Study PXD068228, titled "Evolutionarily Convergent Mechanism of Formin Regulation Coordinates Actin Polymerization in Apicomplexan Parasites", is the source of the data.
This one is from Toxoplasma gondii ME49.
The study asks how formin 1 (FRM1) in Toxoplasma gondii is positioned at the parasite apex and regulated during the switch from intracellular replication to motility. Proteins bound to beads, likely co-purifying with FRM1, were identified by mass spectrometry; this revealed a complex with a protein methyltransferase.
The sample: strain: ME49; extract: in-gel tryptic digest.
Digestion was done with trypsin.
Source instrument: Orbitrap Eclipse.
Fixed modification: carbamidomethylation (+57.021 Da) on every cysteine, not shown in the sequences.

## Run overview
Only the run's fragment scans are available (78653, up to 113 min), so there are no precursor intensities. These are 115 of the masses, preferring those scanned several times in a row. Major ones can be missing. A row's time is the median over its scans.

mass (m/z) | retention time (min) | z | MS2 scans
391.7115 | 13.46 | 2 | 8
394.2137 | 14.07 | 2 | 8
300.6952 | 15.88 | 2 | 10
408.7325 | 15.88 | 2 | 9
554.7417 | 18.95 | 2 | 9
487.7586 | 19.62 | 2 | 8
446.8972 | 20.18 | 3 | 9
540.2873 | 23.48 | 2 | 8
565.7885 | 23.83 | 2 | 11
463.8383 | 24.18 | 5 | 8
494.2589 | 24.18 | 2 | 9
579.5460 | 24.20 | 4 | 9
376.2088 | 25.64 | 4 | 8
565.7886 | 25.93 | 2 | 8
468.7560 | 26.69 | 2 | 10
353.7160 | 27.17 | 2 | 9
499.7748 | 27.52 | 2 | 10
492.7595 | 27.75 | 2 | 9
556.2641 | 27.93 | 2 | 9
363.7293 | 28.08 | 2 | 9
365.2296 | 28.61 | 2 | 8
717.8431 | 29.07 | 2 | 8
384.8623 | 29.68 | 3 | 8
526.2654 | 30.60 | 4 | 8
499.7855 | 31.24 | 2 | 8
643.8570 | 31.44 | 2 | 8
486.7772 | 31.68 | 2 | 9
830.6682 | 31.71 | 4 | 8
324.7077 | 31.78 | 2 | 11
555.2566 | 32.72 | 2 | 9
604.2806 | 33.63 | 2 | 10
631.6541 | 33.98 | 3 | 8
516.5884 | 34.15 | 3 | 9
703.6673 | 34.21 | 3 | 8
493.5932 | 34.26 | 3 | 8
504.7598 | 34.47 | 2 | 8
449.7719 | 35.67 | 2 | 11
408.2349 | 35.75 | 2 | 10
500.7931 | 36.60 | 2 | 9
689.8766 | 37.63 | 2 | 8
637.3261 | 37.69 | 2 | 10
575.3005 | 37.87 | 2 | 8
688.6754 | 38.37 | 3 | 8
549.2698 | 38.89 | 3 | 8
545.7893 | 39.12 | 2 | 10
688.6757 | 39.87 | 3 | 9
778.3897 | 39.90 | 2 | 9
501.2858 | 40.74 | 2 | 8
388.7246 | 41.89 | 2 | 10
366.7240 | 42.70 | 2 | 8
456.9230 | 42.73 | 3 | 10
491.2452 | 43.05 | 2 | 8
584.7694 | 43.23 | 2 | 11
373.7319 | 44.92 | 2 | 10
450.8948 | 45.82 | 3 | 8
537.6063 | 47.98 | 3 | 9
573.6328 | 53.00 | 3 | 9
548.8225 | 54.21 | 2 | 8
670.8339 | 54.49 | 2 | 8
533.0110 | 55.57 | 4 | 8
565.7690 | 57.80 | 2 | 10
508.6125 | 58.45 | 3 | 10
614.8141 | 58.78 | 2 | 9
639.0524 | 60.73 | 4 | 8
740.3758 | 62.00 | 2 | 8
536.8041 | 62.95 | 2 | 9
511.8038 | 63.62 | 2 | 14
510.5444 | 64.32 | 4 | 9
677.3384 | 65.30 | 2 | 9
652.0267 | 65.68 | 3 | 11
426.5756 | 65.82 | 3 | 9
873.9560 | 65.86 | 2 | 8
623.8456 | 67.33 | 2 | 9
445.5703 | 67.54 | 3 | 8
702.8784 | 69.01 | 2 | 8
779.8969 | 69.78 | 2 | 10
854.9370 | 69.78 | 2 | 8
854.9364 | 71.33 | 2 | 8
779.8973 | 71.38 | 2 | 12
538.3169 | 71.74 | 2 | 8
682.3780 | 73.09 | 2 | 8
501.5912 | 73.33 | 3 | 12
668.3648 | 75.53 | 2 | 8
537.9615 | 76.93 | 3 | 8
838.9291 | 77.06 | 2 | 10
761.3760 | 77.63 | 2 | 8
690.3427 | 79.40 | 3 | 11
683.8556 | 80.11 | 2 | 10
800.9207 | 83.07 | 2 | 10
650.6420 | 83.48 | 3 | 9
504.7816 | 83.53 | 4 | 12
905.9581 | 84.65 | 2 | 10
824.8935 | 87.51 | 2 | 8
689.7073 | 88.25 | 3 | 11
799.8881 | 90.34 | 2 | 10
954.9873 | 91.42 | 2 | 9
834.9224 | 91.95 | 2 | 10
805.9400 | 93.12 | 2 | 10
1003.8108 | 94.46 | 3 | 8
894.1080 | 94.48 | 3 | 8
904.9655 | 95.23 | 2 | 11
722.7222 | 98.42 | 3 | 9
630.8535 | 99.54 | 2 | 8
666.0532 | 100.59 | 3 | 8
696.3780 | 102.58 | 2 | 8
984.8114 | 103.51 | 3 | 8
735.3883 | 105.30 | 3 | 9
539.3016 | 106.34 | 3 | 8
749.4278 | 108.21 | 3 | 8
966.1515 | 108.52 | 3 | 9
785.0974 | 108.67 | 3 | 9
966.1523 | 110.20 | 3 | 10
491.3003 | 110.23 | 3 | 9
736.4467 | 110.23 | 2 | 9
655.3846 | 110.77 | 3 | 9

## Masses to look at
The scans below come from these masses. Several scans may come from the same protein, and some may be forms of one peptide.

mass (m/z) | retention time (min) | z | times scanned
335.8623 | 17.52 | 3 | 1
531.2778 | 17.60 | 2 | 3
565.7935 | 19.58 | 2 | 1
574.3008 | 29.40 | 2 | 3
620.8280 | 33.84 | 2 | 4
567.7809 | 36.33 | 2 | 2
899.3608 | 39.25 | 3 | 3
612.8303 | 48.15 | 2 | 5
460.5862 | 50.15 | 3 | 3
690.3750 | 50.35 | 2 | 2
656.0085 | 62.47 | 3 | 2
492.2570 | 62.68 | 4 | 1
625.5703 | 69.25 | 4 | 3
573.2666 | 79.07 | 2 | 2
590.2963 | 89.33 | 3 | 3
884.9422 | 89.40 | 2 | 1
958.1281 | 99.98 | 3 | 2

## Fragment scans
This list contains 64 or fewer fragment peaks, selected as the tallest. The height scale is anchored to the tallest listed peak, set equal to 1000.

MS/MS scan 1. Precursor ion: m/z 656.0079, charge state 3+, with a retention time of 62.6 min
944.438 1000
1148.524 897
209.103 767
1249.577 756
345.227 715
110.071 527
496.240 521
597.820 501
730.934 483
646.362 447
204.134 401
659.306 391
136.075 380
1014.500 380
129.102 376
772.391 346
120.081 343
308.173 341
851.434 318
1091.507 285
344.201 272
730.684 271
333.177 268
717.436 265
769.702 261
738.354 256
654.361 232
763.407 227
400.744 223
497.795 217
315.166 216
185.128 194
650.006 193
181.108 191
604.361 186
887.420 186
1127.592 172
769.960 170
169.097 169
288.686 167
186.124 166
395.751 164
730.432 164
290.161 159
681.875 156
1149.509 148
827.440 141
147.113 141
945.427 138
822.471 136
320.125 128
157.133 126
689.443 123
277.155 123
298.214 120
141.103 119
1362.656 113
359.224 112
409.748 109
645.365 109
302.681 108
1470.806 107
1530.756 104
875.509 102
Proposed peptides: {"HAVKPALTGFGDLYYEGK": 0.99}
Peaks accounted for: 110.071 = imm(H), 120.081 = imm(F), 129.102 = y1-H2O, 136.075 = imm(Y), 141.103 = internal-PA-CO, 147.113 = y1, 157.133 = internal-AL-CO, 169.097 = internal-PA, 181.108 = a2, 185.128 = internal-AL, 186.124 = y2-H2O, 204.134 = y2, 209.103 = b2, 277.155 = internal-LY, 290.161 = b3-H2O, 302.681 = b6^2, 308.173 = b3, 315.166 = y3-H2O, 320.125 = internal-FGD, 333.177 = y3, 359.224 = b7^2, 400.744 = b8-H2O^2, 409.748 = b8^2, 496.240 = y4, 597.820 = b12^2, 604.361 = b6, 645.365 = b13-H2O^2, 650.006 = parent-H2O^3, 654.361 = b13^2, 659.306 = y5, 689.443 = a7, 717.436 = b7, 772.391 = y6, 875.509 = b9, 887.420 = y7, 944.438 = y8, 1091.507 = y9, 1148.524 = y10, 1249.577 = y11, 1362.656 = y12, 1530.756 = y14

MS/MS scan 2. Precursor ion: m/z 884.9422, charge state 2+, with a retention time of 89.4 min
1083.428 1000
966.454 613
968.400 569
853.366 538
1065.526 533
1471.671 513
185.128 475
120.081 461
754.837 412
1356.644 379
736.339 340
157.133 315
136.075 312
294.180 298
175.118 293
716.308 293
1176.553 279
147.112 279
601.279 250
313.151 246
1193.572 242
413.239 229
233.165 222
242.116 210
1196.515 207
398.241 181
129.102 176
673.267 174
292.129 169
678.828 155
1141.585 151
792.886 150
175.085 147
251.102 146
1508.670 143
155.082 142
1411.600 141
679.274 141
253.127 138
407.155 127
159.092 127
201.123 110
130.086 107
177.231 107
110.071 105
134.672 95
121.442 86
Proposed peptides: {"LAIDYQVLHDCFFK": 0.99}
Peaks accounted for: 110.071 = imm(H), 120.081 = imm(F), 129.102 = y1-H2O, 130.086 = y1-NH3, 136.075 = imm(Y), 147.112 = y1, 157.133 = a2, 185.128 = b2, 292.129 = internal-YQ, 294.180 = y2, 407.155 = internal-DYQ, 413.239 = b4, 601.279 = y4, 678.828 = y10^2, 716.308 = y5, 736.339 = y11^2, 792.886 = y12^2, 853.366 = y6, 966.454 = y7, 1065.526 = y8, 1176.553 = y9-NH3, 1193.572 = y9, 1356.644 = y10, 1471.671 = y11

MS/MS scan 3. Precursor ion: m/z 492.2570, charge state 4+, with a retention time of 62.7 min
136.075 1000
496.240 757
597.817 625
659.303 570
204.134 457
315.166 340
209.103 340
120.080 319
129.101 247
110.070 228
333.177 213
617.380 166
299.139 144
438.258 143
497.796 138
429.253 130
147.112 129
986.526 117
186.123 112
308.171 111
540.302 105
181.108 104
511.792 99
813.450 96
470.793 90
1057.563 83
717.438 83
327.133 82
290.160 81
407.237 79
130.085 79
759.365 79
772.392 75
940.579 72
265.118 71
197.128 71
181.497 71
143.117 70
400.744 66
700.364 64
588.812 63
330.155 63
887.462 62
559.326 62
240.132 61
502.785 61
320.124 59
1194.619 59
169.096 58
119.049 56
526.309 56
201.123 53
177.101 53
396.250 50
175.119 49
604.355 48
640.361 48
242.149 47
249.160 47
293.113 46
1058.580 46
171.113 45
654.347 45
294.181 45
Same neutral mass as scan 1, at another charge and at about the same time. Shared peaks include that scan's b7, b12^2, y1, y2, y3, y4, y5 and y6.
Proposed peptides: {"HAVKPALTGFGDLYYEGK": 0.99}
Peaks accounted for: 110.070 = imm(H), 120.080 = imm(F), 129.101 = y1-H2O, 130.085 = y1-NH3, 136.075 = imm(Y), 143.117 = internal-AV-CO, 147.112 = y1, 169.096 = internal-PA, 171.113 = internal-AV, 181.108 = a2, 186.123 = y2-H2O, 204.134 = y2, 209.103 = b2, 265.118 = internal-YE-CO, 290.160 = b3-H2O, 293.113 = internal-YE, 299.139 = internal-YY-CO, 308.171 = b3, 315.166 = y3-H2O, 320.124 = internal-FGD, 327.133 = internal-YY, 330.155 = y5^2, 333.177 = y3, 400.744 = b8-H2O^2, 429.253 = b9-H2O^2, 438.258 = b9^2, 496.240 = y4, 502.785 = b10-H2O^2, 511.792 = b10^2, 540.302 = b11^2, 588.812 = b12-H2O^2, 597.817 = b12^2, 604.355 = b6, 659.303 = y5, 717.438 = b7, 772.392 = y6, 1194.619 = b12

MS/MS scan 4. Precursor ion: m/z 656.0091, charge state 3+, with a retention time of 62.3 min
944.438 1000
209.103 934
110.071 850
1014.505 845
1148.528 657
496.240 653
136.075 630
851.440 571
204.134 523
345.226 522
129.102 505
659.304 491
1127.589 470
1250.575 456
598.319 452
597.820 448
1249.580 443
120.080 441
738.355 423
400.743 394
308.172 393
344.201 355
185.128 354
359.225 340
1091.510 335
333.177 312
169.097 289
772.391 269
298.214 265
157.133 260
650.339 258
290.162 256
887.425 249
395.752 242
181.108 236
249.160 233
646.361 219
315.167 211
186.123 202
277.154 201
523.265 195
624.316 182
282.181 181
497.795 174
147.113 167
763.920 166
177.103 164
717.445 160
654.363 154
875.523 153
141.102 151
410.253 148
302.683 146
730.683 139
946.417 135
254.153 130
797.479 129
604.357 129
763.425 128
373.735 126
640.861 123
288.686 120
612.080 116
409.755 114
The same precursor as scan 1 and at about the same time. Recurring here: that scan's y4, y5, y6, y7, y8, y9, y10 and y11.
Proposed peptides: {"HAVKPALTGFGDLYYEGK": 0.99}
Peaks accounted for: 110.071 = imm(H), 120.080 = imm(F), 129.102 = y1-H2O, 136.075 = imm(Y), 141.102 = internal-PA-CO, 147.113 = y1, 157.133 = internal-AL-CO, 169.097 = internal-PA, 181.108 = a2, 185.128 = internal-AL, 186.123 = y2-H2O, 204.134 = y2, 209.103 = b2, 249.160 = internal-LY-CO, 277.154 = internal-LY, 282.181 = internal-PAL, 290.162 = b3-H2O, 302.683 = b6^2, 308.172 = b3, 315.167 = y3-H2O, 333.177 = y3, 359.225 = b7^2, 400.743 = b8-H2O^2, 409.755 = b8^2, 496.240 = y4, 597.820 = b12^2, 598.319 = b12^2 13C, 604.357 = b6, 650.339 = parent-NH3^3, 654.363 = b13^2, 659.304 = y5, 717.445 = b7, 772.391 = y6, 875.523 = b9, 887.425 = y7, 944.438 = y8, 1091.510 = y9, 1148.528 = y10, 1249.580 = y11, 1250.575 = y11 13C

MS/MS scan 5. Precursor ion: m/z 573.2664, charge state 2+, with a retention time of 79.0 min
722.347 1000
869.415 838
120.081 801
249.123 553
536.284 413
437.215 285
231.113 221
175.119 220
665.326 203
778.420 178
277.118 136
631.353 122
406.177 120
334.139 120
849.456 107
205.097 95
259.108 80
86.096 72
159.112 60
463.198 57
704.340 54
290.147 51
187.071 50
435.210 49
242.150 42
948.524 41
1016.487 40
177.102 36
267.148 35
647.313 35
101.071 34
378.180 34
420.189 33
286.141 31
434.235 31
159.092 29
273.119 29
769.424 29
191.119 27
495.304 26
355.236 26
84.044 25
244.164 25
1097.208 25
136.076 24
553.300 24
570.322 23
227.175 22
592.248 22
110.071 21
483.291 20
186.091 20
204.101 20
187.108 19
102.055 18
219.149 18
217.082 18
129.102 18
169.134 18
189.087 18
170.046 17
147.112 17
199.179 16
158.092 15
Proposed peptides: {"EFFGEVFDR": 0.99}
Peaks accounted for: 84.044 = imm(E-H2O), 102.055 = a1, 120.081 = imm(F), 158.092 = y1-NH3, 175.119 = y1, 177.102 = internal-FG-CO, 187.071 = internal-GE, 205.097 = internal-FG, 249.123 = a2, 259.108 = b2-H2O, 273.119 = y2-NH3, 277.118 = b2, 286.141 = internal-GEV, 290.147 = y2, 334.139 = internal-FGE, 406.177 = b3-H2O, 420.189 = y3-NH3, 435.210 = y7^2, 437.215 = y3, 463.198 = b4-H2O, 536.284 = y4, 647.313 = y5-H2O, 665.326 = y5, 704.340 = y6-H2O, 722.347 = y6, 869.415 = y7, 1016.487 = y8

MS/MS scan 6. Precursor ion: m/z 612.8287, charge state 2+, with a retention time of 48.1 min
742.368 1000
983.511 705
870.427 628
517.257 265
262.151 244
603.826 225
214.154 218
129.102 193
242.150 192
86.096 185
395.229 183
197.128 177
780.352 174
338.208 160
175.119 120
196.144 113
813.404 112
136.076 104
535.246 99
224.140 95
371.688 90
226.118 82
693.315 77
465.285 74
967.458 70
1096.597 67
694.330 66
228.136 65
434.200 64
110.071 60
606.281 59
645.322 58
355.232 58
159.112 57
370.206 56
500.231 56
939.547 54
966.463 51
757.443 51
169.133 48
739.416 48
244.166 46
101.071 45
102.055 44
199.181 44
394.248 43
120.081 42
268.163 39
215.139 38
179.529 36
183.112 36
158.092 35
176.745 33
Proposed peptides: {"QLLGAPQPMGGR": 0.99}
Peaks accounted for: 86.096 = imm(L/I), 101.071 = a1, 158.092 = y1-NH3, 175.119 = y1, 214.154 = a2, 224.140 = b2-H2O, 226.118 = internal-PQ, 242.150 = b2, 338.208 = b3-NH3, 355.232 = b3, 371.688 = y7^2, 394.248 = b4-H2O, 395.229 = b4-NH3, 465.285 = b5-H2O, 500.231 = y5-NH3, 517.257 = y5, 603.826 = parent-H2O^2, 645.322 = y6, 742.368 = y7, 813.404 = y8, 870.427 = y9, 983.511 = y10, 1096.597 = y11

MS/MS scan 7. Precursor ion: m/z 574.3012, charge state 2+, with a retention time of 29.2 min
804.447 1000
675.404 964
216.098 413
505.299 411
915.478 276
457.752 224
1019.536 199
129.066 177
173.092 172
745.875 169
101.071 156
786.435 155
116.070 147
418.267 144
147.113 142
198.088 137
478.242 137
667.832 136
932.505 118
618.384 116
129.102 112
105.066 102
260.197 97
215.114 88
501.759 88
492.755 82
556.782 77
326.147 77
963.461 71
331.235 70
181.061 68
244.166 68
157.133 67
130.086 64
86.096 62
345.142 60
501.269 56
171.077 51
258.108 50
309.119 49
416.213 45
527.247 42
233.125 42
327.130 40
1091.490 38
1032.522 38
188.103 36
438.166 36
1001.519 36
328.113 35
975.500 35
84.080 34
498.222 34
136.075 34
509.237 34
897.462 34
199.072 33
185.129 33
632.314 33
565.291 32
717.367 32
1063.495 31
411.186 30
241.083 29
Proposed peptides: {"GASQEGLSSALK": 0.99}
Peaks accounted for: 84.080 = imm(K-NH3), 86.096 = imm(L/I), 101.071 = a2, 129.066 = b2, 129.102 = y1-H2O, 130.086 = y1-NH3, 147.113 = y1, 157.133 = internal-AL-CO, 185.129 = internal-AL, 188.103 = a3, 198.088 = b3-H2O, 216.098 = b3, 258.108 = internal-QE, 260.197 = y2, 326.147 = b4-H2O, 327.130 = b4-NH3, 331.235 = y3, 345.142 = internal-SQE, 418.267 = y4, 457.752 = y9-H2O^2, 501.269 = y10-H2O^2, 501.759 = y10-NH3^2, 505.299 = y5, 565.291 = parent-H2O^2, 618.384 = y6, 675.404 = y7, 786.435 = y8-H2O, 804.447 = y8, 915.478 = y9-NH3, 932.505 = y9, 1001.519 = y10-H2O, 1019.536 = y10

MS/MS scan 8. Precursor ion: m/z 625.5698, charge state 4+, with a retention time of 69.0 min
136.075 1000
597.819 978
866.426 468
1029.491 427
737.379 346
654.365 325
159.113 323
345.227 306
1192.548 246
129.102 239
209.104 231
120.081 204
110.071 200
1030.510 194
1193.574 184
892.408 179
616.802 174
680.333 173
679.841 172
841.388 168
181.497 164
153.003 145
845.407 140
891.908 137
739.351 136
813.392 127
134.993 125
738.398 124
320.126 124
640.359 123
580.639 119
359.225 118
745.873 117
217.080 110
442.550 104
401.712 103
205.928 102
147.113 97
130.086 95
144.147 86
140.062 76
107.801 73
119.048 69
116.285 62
Against scan 4, the neutral mass is about 533.24 Da heavier. Recurring here: scan 4's b2, b7^2, b12^2, b13^2 and y1. Shifted by that mass: scan 4's y2 to 737.379 (y6 here), y3 to 866.426 (y7 here), y4 to 1029.491 (y8 here), y5 to 1192.548 (y9 here).
Proposed peptides: {"HAVKPALTGFGDLYYEGKEFEK": 0.90}
Peaks accounted for: 110.071 = imm(H), 120.081 = imm(F), 129.102 = y1-H2O, 130.086 = y1-NH3, 136.075 = imm(Y), 147.113 = y1, 209.104 = b2, 320.126 = internal-FGD, 359.225 = b7^2, 597.819 = b12^2, 654.365 = b13^2, 737.379 = y6, 739.351 = y12^2, 841.388 = y14^2, 866.426 = y7, 891.908 = y15^2, 892.408 = y15^2 13C, 1029.491 = y8, 1030.510 = b19-NH3^2, 1192.548 = y9

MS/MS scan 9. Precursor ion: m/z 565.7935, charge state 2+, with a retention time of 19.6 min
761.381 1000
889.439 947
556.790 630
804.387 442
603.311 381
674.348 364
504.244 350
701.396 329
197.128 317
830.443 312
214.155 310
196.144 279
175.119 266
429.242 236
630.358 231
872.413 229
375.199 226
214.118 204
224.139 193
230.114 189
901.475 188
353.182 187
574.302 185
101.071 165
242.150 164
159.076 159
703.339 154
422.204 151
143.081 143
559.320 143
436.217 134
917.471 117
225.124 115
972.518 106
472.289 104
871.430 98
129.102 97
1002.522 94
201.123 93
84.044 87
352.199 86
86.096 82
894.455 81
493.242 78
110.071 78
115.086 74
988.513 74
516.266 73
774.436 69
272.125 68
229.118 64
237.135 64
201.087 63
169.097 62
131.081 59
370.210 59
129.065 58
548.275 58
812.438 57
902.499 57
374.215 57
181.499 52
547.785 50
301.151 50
Proposed peptides: {"QLQSAVEAER": 0.99}
Peaks accounted for: 84.044 = imm(E-H2O), 86.096 = imm(L/I), 101.071 = a1, 175.119 = y1, 201.087 = internal-EA, 201.123 = internal-VE-CO, 214.155 = a2, 224.139 = b2-H2O, 225.124 = b2-NH3, 229.118 = internal-VE, 242.150 = b2, 352.199 = b3-H2O, 353.182 = b3-NH3, 370.210 = b3, 375.199 = y3, 436.217 = y8-H2O^2, 504.244 = y4, 556.790 = parent-H2O^2, 603.311 = y5, 674.348 = y6, 761.381 = y7, 871.430 = y8-H2O, 872.413 = y8-NH3, 889.439 = y8, 1002.522 = y9
Likely also present: SAAAEAASPSIR (2+), giving 159.076 = b2, 230.114 = b3, 301.151 = b4, 472.289 = y4, 559.320 = y5, 630.358 = y6, 701.396 = y7, 830.443 = y8, 901.475 = y9, 972.518 = y10

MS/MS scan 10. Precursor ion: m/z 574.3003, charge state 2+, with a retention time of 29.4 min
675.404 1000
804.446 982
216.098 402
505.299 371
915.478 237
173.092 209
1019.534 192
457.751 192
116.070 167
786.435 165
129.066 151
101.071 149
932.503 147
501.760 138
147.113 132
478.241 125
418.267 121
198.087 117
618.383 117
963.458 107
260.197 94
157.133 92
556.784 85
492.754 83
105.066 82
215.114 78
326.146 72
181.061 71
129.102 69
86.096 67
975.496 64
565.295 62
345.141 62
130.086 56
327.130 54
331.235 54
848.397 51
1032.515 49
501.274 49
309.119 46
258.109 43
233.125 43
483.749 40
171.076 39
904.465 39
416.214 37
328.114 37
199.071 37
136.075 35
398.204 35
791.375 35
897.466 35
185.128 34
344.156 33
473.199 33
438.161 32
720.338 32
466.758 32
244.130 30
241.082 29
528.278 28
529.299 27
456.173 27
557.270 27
Same precursor as scan 7 and at about the same time. Shared peaks include that scan's y3, y4, y5, y6, y7, y8, y9 and y10.
Proposed peptides: {"GASQEGLSSALK": 0.99}
Peaks accounted for: 86.096 = imm(L/I), 101.071 = a2, 129.066 = b2, 129.102 = y1-H2O, 130.086 = y1-NH3, 147.113 = y1, 157.133 = internal-AL-CO, 185.128 = internal-AL, 198.087 = b3-H2O, 216.098 = b3, 258.109 = internal-QE, 260.197 = y2, 326.146 = b4-H2O, 327.130 = b4-NH3, 331.235 = y3, 344.156 = b4, 345.141 = internal-SQE, 418.267 = y4, 456.173 = b5-NH3, 457.751 = y9-H2O^2, 466.758 = y9^2, 473.199 = b5, 501.760 = y10-NH3^2, 505.299 = y5, 565.295 = parent-H2O^2, 618.383 = y6, 675.404 = y7, 786.435 = y8-H2O, 804.446 = y8, 915.478 = y9-NH3, 932.503 = y9, 1019.534 = y10

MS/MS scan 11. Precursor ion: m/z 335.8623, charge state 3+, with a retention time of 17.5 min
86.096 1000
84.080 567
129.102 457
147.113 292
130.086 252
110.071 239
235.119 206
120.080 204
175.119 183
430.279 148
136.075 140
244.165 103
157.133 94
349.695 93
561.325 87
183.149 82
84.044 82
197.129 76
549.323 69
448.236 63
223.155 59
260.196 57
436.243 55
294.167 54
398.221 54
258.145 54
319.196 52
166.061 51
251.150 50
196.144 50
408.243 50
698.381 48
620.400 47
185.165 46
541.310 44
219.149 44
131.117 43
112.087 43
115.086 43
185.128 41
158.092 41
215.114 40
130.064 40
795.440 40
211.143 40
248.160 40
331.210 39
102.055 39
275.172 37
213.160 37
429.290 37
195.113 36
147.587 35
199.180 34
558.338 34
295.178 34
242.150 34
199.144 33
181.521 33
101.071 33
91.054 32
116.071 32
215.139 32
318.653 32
Proposed peptides: {"LPPHIEATK": 0.99}
Peaks accounted for: 84.044 = imm(E-H2O), 84.080 = imm(K-NH3), 86.096 = imm(L/I), 102.055 = imm(E), 110.071 = imm(H), 116.071 = y2-NH3^2, 129.102 = y1-H2O, 130.086 = y1-NH3, 147.113 = y1, 183.149 = a2, 211.143 = b2, 248.160 = y2, 319.196 = y3, 349.695 = y6^2, 398.221 = y7^2, 448.236 = y4, 558.338 = b5, 561.325 = y5, 698.381 = y6, 795.440 = y7

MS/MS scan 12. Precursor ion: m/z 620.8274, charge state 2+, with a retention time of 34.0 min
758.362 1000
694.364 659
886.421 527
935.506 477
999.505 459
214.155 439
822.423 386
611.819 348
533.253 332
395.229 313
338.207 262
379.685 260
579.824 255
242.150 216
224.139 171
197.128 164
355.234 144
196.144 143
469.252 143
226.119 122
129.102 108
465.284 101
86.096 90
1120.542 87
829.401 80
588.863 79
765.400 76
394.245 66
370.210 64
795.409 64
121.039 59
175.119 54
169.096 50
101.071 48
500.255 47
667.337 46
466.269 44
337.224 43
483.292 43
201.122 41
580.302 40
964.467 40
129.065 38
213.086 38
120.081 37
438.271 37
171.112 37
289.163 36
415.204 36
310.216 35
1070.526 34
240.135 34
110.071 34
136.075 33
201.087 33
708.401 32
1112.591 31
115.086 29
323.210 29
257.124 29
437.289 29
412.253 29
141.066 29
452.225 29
Against scan 6, this peptide measures about 16.00 Da heavier. The peaks in common include scan 6's b2, b3 and y1. Moved by the same mass, divided by the ion's charge: scan 6's y5 to 533.253, y7 to 758.362, y7^2 to 379.685, y8 to 829.401, y9 to 886.421.
Proposed peptides: {"QLLGAPQPM(+15.99)GGR": 0.99}
Peaks accounted for: 86.096 = imm(L/I), 101.071 = a1, 129.065 = internal-GA, 169.096 = internal-AP, 171.112 = internal-LG, 175.119 = y1, 214.155 = a2, 224.139 = b2-H2O, 226.119 = internal-PQ, 242.150 = b2, 289.163 = y3, 337.224 = b3-H2O, 338.207 = b3-NH3, 355.234 = b3, 379.685 = y7^2, 394.245 = b4-H2O, 395.229 = b4-NH3, 412.253 = b4, 415.204 = y8^2, 465.284 = b5-H2O, 466.269 = b5-NH3, 469.252 = y5-CH4SO, 483.292 = b5, 500.255 = y10^2, 533.253 = y5, 611.819 = parent-H2O^2, 694.364 = y7-CH4SO, 708.401 = b7, 758.362 = y7, 765.400 = y8-CH4SO, 822.423 = y9-CH4SO, 829.401 = y8, 886.421 = y9, 935.506 = y10-CH4SO, 999.505 = y10, 1112.591 = y11

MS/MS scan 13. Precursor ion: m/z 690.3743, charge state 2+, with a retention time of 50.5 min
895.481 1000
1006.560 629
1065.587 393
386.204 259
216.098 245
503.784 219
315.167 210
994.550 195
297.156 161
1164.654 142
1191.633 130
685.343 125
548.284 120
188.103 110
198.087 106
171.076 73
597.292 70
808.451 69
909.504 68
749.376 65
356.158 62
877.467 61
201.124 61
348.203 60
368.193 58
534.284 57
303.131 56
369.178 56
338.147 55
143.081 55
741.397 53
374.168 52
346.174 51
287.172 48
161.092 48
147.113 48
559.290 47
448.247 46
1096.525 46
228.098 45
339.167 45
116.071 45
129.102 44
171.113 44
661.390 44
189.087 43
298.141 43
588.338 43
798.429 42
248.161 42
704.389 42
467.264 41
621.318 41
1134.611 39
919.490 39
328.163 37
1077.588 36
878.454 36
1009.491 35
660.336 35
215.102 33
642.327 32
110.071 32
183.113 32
Proposed peptides: {"NTVAVPLHWSQK": 0.99}
Peaks accounted for: 110.071 = imm(H), 129.102 = y1-H2O, 147.113 = y1, 171.113 = internal-VA, 183.113 = internal-TV-H2O, 188.103 = a2, 198.087 = b2-H2O, 201.124 = internal-TV, 216.098 = b2, 287.172 = a3, 297.156 = b3-H2O, 298.141 = b3-NH3, 315.167 = b3, 348.203 = internal-PLH, 368.193 = b4-H2O, 369.178 = b4-NH3, 386.204 = b4, 448.247 = y7^2, 467.264 = b5-H2O, 534.284 = internal-PLHW, 548.284 = y4, 621.318 = internal-PLHWS, 685.343 = y5, 749.376 = internal-PLHWSQ, 798.429 = y6, 877.467 = y7-H2O, 878.454 = y7-NH3, 895.481 = y7, 994.550 = y8, 1065.587 = y9, 1164.654 = y10

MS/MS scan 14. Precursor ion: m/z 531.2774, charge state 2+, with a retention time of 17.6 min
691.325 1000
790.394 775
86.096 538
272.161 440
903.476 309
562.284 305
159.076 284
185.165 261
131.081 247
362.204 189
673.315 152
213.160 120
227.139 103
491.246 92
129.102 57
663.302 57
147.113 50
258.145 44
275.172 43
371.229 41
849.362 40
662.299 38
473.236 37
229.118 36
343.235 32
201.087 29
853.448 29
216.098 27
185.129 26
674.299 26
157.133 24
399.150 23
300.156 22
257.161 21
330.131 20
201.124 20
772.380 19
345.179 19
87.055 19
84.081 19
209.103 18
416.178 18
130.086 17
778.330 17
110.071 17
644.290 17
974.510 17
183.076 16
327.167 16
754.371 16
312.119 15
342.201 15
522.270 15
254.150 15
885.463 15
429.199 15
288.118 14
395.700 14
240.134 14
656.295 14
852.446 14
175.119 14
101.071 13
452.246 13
Proposed peptides: {"SALVEAESQK": 0.99}
Peaks accounted for: 84.081 = imm(K-NH3), 86.096 = imm(L/I), 101.071 = imm(Q), 129.102 = y1-H2O, 130.086 = y1-NH3, 131.081 = a2, 147.113 = y1, 157.133 = internal-AL-CO, 159.076 = b2, 183.076 = internal-EA-H2O, 185.129 = internal-AL, 185.165 = internal-LV-CO, 201.087 = internal-EA, 201.124 = internal-VE-CO, 213.160 = internal-LV, 216.098 = internal-SQ, 229.118 = internal-VE, 254.150 = b3-H2O, 257.161 = y2-H2O, 258.145 = y2-NH3, 272.161 = b3, 275.172 = y2, 288.118 = internal-AES, 300.156 = internal-VEA, 312.119 = internal-EAE-H2O, 330.131 = internal-EAE, 342.201 = internal-LVE, 343.235 = a4, 345.179 = y3-NH3, 362.204 = y3, 371.229 = b4, 395.700 = y7^2, 416.178 = internal-AESQ, 429.199 = internal-VEAE, 452.246 = y8^2, 473.236 = y4-H2O, 491.246 = y4, 522.270 = parent-H2O^2, 562.284 = y5, 673.315 = y6-H2O, 674.299 = y6-NH3, 691.325 = y6, 772.380 = y7-H2O, 790.394 = y7, 885.463 = y8-H2O, 903.476 = y8, 974.510 = y9

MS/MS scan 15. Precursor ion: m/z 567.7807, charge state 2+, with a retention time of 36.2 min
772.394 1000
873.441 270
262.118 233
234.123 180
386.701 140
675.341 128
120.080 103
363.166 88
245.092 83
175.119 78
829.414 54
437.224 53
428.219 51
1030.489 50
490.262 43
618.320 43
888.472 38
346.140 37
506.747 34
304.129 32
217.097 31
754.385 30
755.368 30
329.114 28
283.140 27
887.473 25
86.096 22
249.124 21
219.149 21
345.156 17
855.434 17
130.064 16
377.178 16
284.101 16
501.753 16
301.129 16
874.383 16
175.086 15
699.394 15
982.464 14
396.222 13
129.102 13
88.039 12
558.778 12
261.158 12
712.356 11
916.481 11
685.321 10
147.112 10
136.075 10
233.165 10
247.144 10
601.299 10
Proposed peptides: {"NFTPGQLSDR": 0.99}
Peaks accounted for: 86.096 = imm(L/I), 88.039 = imm(D), 120.080 = imm(F), 175.119 = y1, 234.123 = a2, 245.092 = b2-NH3, 249.124 = internal-FT, 262.118 = b2, 283.140 = internal-PGQ, 345.156 = b3-H2O, 346.140 = b3-NH3, 363.166 = b3, 377.178 = y3, 386.701 = y7^2, 396.222 = internal-PGQL, 428.219 = y8-H2O^2, 437.224 = y8^2, 490.262 = y4, 501.753 = y9-H2O^2, 558.778 = parent-H2O^2, 601.299 = y5-NH3, 618.320 = y5, 675.341 = y6, 754.385 = y7-H2O, 755.368 = y7-NH3, 772.394 = y7, 855.434 = y8-H2O, 873.441 = y8

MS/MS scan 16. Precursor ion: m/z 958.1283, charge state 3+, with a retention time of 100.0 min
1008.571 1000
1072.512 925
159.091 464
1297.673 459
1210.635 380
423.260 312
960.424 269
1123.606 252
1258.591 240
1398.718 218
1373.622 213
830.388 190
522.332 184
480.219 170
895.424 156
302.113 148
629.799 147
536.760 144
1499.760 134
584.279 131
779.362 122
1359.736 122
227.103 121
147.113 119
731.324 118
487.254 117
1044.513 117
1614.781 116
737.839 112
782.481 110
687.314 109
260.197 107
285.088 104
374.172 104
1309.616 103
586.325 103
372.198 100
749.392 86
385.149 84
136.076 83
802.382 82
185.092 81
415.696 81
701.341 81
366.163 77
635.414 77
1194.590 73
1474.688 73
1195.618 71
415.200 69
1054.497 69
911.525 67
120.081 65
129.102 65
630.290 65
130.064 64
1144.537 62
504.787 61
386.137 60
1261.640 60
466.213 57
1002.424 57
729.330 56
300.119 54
Proposed peptides: {"TNRPDM(+15.99)VEIWDTTSSDPEFLVYLK": 0.99}
Peaks accounted for: 120.081 = imm(F), 129.102 = y1-H2O, 136.076 = imm(Y), 147.113 = y1, 159.091 = imm(W), 227.103 = internal-PE, 260.197 = y2, 300.119 = internal-SDP, 302.113 = internal-WD, 366.163 = b6^2, 372.198 = b3, 374.172 = internal-PEF, 415.200 = internal-IWD, 415.696 = b7^2, 423.260 = y3, 480.219 = b8^2, 487.254 = internal-PEFL, 504.787 = y8^2, 522.332 = y4, 536.760 = b9^2, 584.279 = b5, 586.325 = internal-PEFLV, 629.799 = b10^2, 635.414 = y5, 687.314 = b11^2, 729.330 = b12-NH3^2, 731.324 = b6, 737.839 = b12^2, 749.392 = internal-PEFLVY, 779.362 = b13-H2O^2, 782.481 = y6, 830.388 = b7, 895.424 = b8-CH4SO, 911.525 = y7, 1008.571 = y8, 1044.513 = a9, 1054.497 = b9-H2O, 1072.512 = b9, 1123.606 = y9, 1194.590 = b10-CH4SO, 1210.635 = y10, 1258.591 = b10, 1297.673 = y11, 1309.616 = b11-CH4SO, 1373.622 = b11, 1398.718 = y12, 1499.760 = y13, 1614.781 = y14

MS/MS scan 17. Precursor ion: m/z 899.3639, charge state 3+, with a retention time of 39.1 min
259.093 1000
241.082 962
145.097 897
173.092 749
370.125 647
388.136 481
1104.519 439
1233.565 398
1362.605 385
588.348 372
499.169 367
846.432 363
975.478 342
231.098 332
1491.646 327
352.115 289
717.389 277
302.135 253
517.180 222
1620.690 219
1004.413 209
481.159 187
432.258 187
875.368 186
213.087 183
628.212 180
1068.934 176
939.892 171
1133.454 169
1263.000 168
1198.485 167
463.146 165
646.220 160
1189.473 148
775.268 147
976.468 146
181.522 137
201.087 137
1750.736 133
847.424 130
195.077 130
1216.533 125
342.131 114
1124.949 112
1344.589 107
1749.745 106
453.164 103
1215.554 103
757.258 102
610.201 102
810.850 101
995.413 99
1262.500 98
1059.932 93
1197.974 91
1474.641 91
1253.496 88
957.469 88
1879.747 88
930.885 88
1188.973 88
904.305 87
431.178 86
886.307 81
Proposed peptides: {"TAEEEEEEEEEEEEEEEGVREK": 0.99}
Peaks accounted for: 145.097 = a2, 173.092 = b2, 201.087 = internal-AE, 231.098 = internal-EE-CO, 241.082 = internal-EE-H2O, 259.093 = internal-EE, 302.135 = b3, 370.125 = internal-EEE-H2O, 388.136 = internal-EEE, 431.178 = b4, 432.258 = y3, 517.180 = internal-EEEE, 588.348 = y5, 717.389 = y6, 810.850 = y13^2, 846.432 = y7, 875.368 = y14^2, 930.885 = y15-H2O^2, 939.892 = y15^2, 957.469 = y8-H2O, 975.478 = y8, 995.413 = y16-H2O^2, 1004.413 = y16^2, 1059.932 = y17-H2O^2, 1068.934 = y17^2, 1104.519 = y9, 1124.949 = y18-NH3^2, 1133.454 = y18^2, 1188.973 = y19-H2O^2, 1189.473 = y19-NH3^2, 1197.974 = y19^2, 1198.485 = y19^2 13C, 1215.554 = y10-H2O, 1216.533 = y10-NH3, 1233.565 = y10, 1253.496 = y20-H2O^2, 1262.500 = y20^2, 1263.000 = y20^2 13C, 1344.589 = y11-H2O, 1362.605 = y11, 1491.646 = y12, 1620.690 = y13, 1749.745 = y14, 1750.736 = y14 13C

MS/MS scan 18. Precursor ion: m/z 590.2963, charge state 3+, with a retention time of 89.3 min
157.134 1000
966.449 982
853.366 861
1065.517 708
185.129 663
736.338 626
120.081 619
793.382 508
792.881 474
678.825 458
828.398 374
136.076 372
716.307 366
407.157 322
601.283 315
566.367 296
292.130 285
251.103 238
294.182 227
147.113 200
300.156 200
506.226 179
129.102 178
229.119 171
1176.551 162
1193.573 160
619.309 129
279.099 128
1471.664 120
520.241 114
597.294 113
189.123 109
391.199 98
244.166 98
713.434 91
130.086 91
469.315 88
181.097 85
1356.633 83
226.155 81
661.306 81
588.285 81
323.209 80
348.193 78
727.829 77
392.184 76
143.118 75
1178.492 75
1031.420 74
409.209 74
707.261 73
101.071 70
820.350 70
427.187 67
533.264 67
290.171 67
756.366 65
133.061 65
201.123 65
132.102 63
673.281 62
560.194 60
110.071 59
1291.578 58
Same neutral mass as scan 2, at another charge and at about the same time. Shared peaks include that scan's y7, y8, y9, y10, y10^2, y11, y11^2 and y12^2.
Proposed peptides: {"LAIDYQVLHDCFFK": 0.99}
Peaks accounted for: 101.071 = imm(Q), 110.071 = imm(H), 120.081 = imm(F), 129.102 = y1-H2O, 130.086 = y1-NH3, 136.076 = imm(Y), 147.113 = y1, 157.134 = a2, 185.129 = b2, 201.123 = internal-ID-CO, 229.119 = internal-ID, 251.103 = internal-DY-CO, 279.099 = internal-DY, 292.130 = internal-YQ, 294.182 = y2, 300.156 = internal-AID, 391.199 = internal-YQV, 392.184 = internal-IDY, 407.157 = internal-DYQ, 427.187 = y6^2, 506.226 = internal-DYQV, 520.241 = internal-IDYQ, 533.264 = y8^2, 560.194 = internal-HDCF, 588.285 = y9-H2O^2, 597.294 = y9^2, 601.283 = y4, 678.825 = y10^2, 716.307 = y5, 727.829 = y11-NH3^2, 736.338 = y11^2, 792.881 = y12^2, 793.382 = y12^2 13C, 828.398 = y13^2, 853.366 = y6, 966.449 = y7, 1065.517 = y8, 1176.551 = y9-NH3, 1193.573 = y9, 1356.633 = y10, 1471.664 = y11

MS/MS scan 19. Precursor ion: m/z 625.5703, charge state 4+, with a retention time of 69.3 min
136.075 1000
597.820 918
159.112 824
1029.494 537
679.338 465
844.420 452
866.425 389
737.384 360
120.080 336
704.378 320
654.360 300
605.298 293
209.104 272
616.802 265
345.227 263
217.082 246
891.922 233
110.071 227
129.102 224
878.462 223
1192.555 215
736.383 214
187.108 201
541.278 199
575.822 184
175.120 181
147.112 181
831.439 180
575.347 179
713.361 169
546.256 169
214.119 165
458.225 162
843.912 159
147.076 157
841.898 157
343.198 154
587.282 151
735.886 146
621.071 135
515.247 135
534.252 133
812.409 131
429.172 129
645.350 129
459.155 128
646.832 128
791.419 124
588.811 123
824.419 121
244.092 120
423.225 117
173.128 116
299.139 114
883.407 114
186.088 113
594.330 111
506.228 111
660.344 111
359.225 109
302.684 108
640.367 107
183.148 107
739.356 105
Same precursor as scan 8 and at about the same time. The peaks in common include that scan's b13^2, y1, y6, y7, y8, y9, y12^2 and y15^2.
Proposed peptides: {"HAVKPALTGFGDLYYEGKEFEK": 0.99}
Peaks accounted for: 110.071 = imm(H), 120.080 = imm(F), 129.102 = y1-H2O, 136.075 = imm(Y), 147.112 = y1, 209.104 = b2, 302.684 = b6^2, 343.198 = internal-ALTG, 359.225 = b7^2, 423.225 = y3, 515.247 = y8^2, 534.252 = y4-H2O, 588.811 = b12-H2O^2, 597.820 = b12^2, 621.071 = parent-H2O^4, 645.350 = b13-H2O^2, 654.360 = b13^2, 735.886 = b14^2, 736.383 = b14^2 13C, 737.384 = y6, 739.356 = y12^2, 866.425 = y7, 883.407 = y15-NH3^2, 891.922 = y15^2, 1029.494 = y8, 1192.555 = y9

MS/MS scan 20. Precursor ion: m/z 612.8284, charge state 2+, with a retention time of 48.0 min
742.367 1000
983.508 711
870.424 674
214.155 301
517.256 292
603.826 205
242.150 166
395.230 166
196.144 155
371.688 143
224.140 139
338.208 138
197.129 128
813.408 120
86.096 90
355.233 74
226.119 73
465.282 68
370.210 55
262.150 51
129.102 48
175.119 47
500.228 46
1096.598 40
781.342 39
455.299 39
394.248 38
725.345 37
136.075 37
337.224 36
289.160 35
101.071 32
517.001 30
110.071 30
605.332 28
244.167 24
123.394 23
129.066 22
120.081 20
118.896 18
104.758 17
Same precursor as scan 6 and at about the same time. The peaks in common include scan 6's y1, y5, y7, y7^2, y8, y9, y10 and y11.
Proposed peptides: {"QLLGAPQPMGGR": 0.99}
Peaks accounted for: 86.096 = imm(L/I), 101.071 = a1, 129.066 = internal-GA, 175.119 = y1, 214.155 = a2, 224.140 = b2-H2O, 226.119 = internal-PQ, 242.150 = b2, 289.160 = y3, 337.224 = b3-H2O, 338.208 = b3-NH3, 355.233 = b3, 371.688 = y7^2, 394.248 = b4-H2O, 395.230 = b4-NH3, 465.282 = b5-H2O, 500.228 = y5-NH3, 517.256 = y5, 603.826 = parent-H2O^2, 725.345 = y7-NH3, 742.367 = y7, 813.408 = y8, 870.424 = y9, 983.508 = y10, 1096.598 = y11

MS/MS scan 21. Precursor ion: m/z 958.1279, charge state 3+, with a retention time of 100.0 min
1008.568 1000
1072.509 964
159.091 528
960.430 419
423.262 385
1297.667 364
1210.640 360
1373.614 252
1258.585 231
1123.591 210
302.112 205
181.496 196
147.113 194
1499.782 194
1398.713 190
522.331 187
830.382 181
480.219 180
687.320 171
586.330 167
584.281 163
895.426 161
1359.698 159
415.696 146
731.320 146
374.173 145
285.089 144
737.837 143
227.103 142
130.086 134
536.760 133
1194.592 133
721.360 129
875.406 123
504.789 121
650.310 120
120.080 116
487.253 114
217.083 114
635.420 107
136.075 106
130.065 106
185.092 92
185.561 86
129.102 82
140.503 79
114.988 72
Same precursor as scan 16 and at about the same time. Shared peaks include scan 16's y5, y8, y8^2, y9, y10, y11, y12 and y13.
Proposed peptides: {"TNRPDM(+15.99)VEIWDTTSSDPEFLVYLK": 0.99}
Peaks accounted for: 120.080 = imm(F), 129.102 = y1-H2O, 130.086 = y1-NH3, 136.075 = imm(Y), 147.113 = y1, 159.091 = imm(W), 217.083 = internal-DT, 227.103 = internal-PE, 374.173 = internal-PEF, 415.696 = b7^2, 423.262 = y3, 480.219 = b8^2, 487.253 = internal-PEFL, 504.789 = y8^2, 522.331 = y4, 536.760 = b9^2, 584.281 = b5, 635.420 = y5, 687.320 = b11^2, 731.320 = b6, 737.837 = b12^2, 830.382 = b7, 875.406 = b15^2, 895.426 = b8-CH4SO, 1008.568 = y8, 1072.509 = b9, 1123.591 = y9, 1194.592 = b10-CH4SO, 1210.640 = y10, 1258.585 = b10, 1297.667 = y11, 1373.614 = b11, 1398.713 = y12, 1499.782 = y13

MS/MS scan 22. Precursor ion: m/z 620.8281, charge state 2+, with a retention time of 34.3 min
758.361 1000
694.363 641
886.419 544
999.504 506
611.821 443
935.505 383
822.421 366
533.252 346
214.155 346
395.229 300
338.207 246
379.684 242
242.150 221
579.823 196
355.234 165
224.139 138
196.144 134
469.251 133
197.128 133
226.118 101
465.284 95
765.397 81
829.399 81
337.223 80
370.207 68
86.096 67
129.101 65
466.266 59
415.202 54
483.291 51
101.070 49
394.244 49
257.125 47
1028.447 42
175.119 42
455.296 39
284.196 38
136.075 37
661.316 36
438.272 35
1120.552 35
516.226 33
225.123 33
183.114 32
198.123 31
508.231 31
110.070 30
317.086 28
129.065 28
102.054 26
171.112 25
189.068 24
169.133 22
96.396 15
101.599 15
The same precursor as scan 12 and at about the same time. Shared peaks include scan 12's y1, y5, y7, y7^2, y8, y8^2, y9 and y10.
Proposed peptides: {"QLLGAPQPM(+15.99)GGR": 0.99}
Peaks accounted for: 86.096 = imm(L/I), 101.070 = a1, 129.065 = internal-GA, 171.112 = internal-LG, 175.119 = y1, 198.123 = internal-PQ-CO, 214.155 = a2, 224.139 = b2-H2O, 225.123 = b2-NH3, 226.118 = internal-PQ, 242.150 = b2, 284.196 = internal-LLG, 337.223 = b3-H2O, 338.207 = b3-NH3, 355.234 = b3, 379.684 = y7^2, 394.244 = b4-H2O, 395.229 = b4-NH3, 415.202 = y8^2, 455.296 = a5, 465.284 = b5-H2O, 466.266 = b5-NH3, 469.251 = y5-CH4SO, 483.291 = b5, 516.226 = y5-NH3, 533.252 = y5, 611.821 = parent-H2O^2, 694.363 = y7-CH4SO, 758.361 = y7, 765.397 = y8-CH4SO, 822.421 = y9-CH4SO, 829.399 = y8, 886.419 = y9, 935.505 = y10-CH4SO, 999.504 = y10

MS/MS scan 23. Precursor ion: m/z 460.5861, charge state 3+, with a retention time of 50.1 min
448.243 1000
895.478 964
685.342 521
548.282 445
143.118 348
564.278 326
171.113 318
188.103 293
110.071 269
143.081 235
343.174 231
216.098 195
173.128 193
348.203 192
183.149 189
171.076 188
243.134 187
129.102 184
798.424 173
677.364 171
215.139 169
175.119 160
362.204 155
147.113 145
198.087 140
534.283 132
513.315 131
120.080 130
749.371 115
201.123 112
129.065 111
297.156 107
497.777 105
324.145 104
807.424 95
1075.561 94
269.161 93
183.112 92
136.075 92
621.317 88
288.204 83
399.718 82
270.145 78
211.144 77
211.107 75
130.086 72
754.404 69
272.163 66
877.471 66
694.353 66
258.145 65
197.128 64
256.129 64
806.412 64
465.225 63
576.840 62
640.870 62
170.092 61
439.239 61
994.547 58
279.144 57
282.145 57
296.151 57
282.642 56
The same neutral mass as scan 13, at another charge and at about the same time. Recurring here: that scan's b2, y1, y4, y5, y6, y7, y7^2 and y8.
Proposed peptides: {"NTVAVPLHWSQK": 0.99}
Peaks accounted for: 110.071 = imm(H), 129.102 = y1-H2O, 130.086 = y1-NH3, 143.118 = internal-VA-CO, 147.113 = y1, 171.113 = internal-VA, 173.128 = internal-TV-CO, 183.112 = internal-TV-H2O, 183.149 = internal-PL-CO, 188.103 = a2, 197.128 = internal-VP, 198.087 = b2-H2O, 201.123 = internal-TV, 211.144 = internal-PL, 216.098 = b2, 258.145 = y2-NH3, 296.151 = internal-HW-CO, 297.156 = b3-H2O, 324.145 = internal-HW, 343.174 = y5^2, 348.203 = internal-PLH, 362.204 = y3, 399.718 = y6^2, 439.239 = y7-H2O^2, 448.243 = y7^2, 497.777 = y8^2, 534.283 = internal-PLHW, 548.282 = y4, 621.317 = internal-PLHWS, 685.342 = y5, 749.371 = internal-PLHWSQ, 798.424 = y6, 877.471 = y7-H2O, 895.478 = y7, 994.547 = y8

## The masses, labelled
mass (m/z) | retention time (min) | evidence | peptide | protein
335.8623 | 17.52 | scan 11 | LPPHIEATK | PSP protein (S8G2M6)
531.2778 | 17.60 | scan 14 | SALVEAESQK | PSP protein (S8G2M6)
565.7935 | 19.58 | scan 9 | QLQSAVEAER | PSP protein (S8G2M6)
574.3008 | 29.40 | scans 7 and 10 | GASQEGLSSALK | PSP protein (S8G2M6)
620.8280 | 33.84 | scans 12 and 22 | QLLGAPQPM(+15.99)GGR | PSP protein (S8G2M6)
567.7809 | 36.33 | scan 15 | NFTPGQLSDR | PSP protein (S8G2M6)
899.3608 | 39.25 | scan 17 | TAEEEEEEEEEEEEEEEGVREK | PSP protein (S8G2M6)
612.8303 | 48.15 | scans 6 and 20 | QLLGAPQPMGGR | PSP protein (S8G2M6)
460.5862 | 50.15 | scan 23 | NTVAVPLHWSQK | PSP protein (S8G2M6)
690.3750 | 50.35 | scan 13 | NTVAVPLHWSQK | PSP protein (S8G2M6)
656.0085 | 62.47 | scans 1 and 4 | HAVKPALTGFGDLYYEGK | PSP protein (S8G2M6)
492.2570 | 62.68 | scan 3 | HAVKPALTGFGDLYYEGK | PSP protein (S8G2M6)
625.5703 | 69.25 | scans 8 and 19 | HAVKPALTGFGDLYYEGKEFEK | PSP protein (S8G2M6)
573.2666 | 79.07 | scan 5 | EFFGEVFDR | PSP protein (S8G2M6)
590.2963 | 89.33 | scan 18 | LAIDYQVLHDCFFK | PSP protein (S8G2M6)
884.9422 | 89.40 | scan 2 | LAIDYQVLHDCFFK | PSP protein (S8G2M6)
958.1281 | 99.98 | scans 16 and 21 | TNRPDM(+15.99)VEIWDTTSSDPEFLVYLK | PSP protein (S8G2M6)

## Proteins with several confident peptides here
- Scans 1, 2, 3, 4, 5, 6, 7, 8, 9, 10, 11, 12, 13, 14, 15, 16, 17, 18, 19, 20, 21, 22 and 23: 13 peptides of PSP protein (TGME49_314740, S8G2M6). These scans cover residues 33-44, 74-83, 98-109, 193-201, 204-225, 271-294, 298-309, 326-334, 340-349, 366-401 and 405-414 of its 758 residues.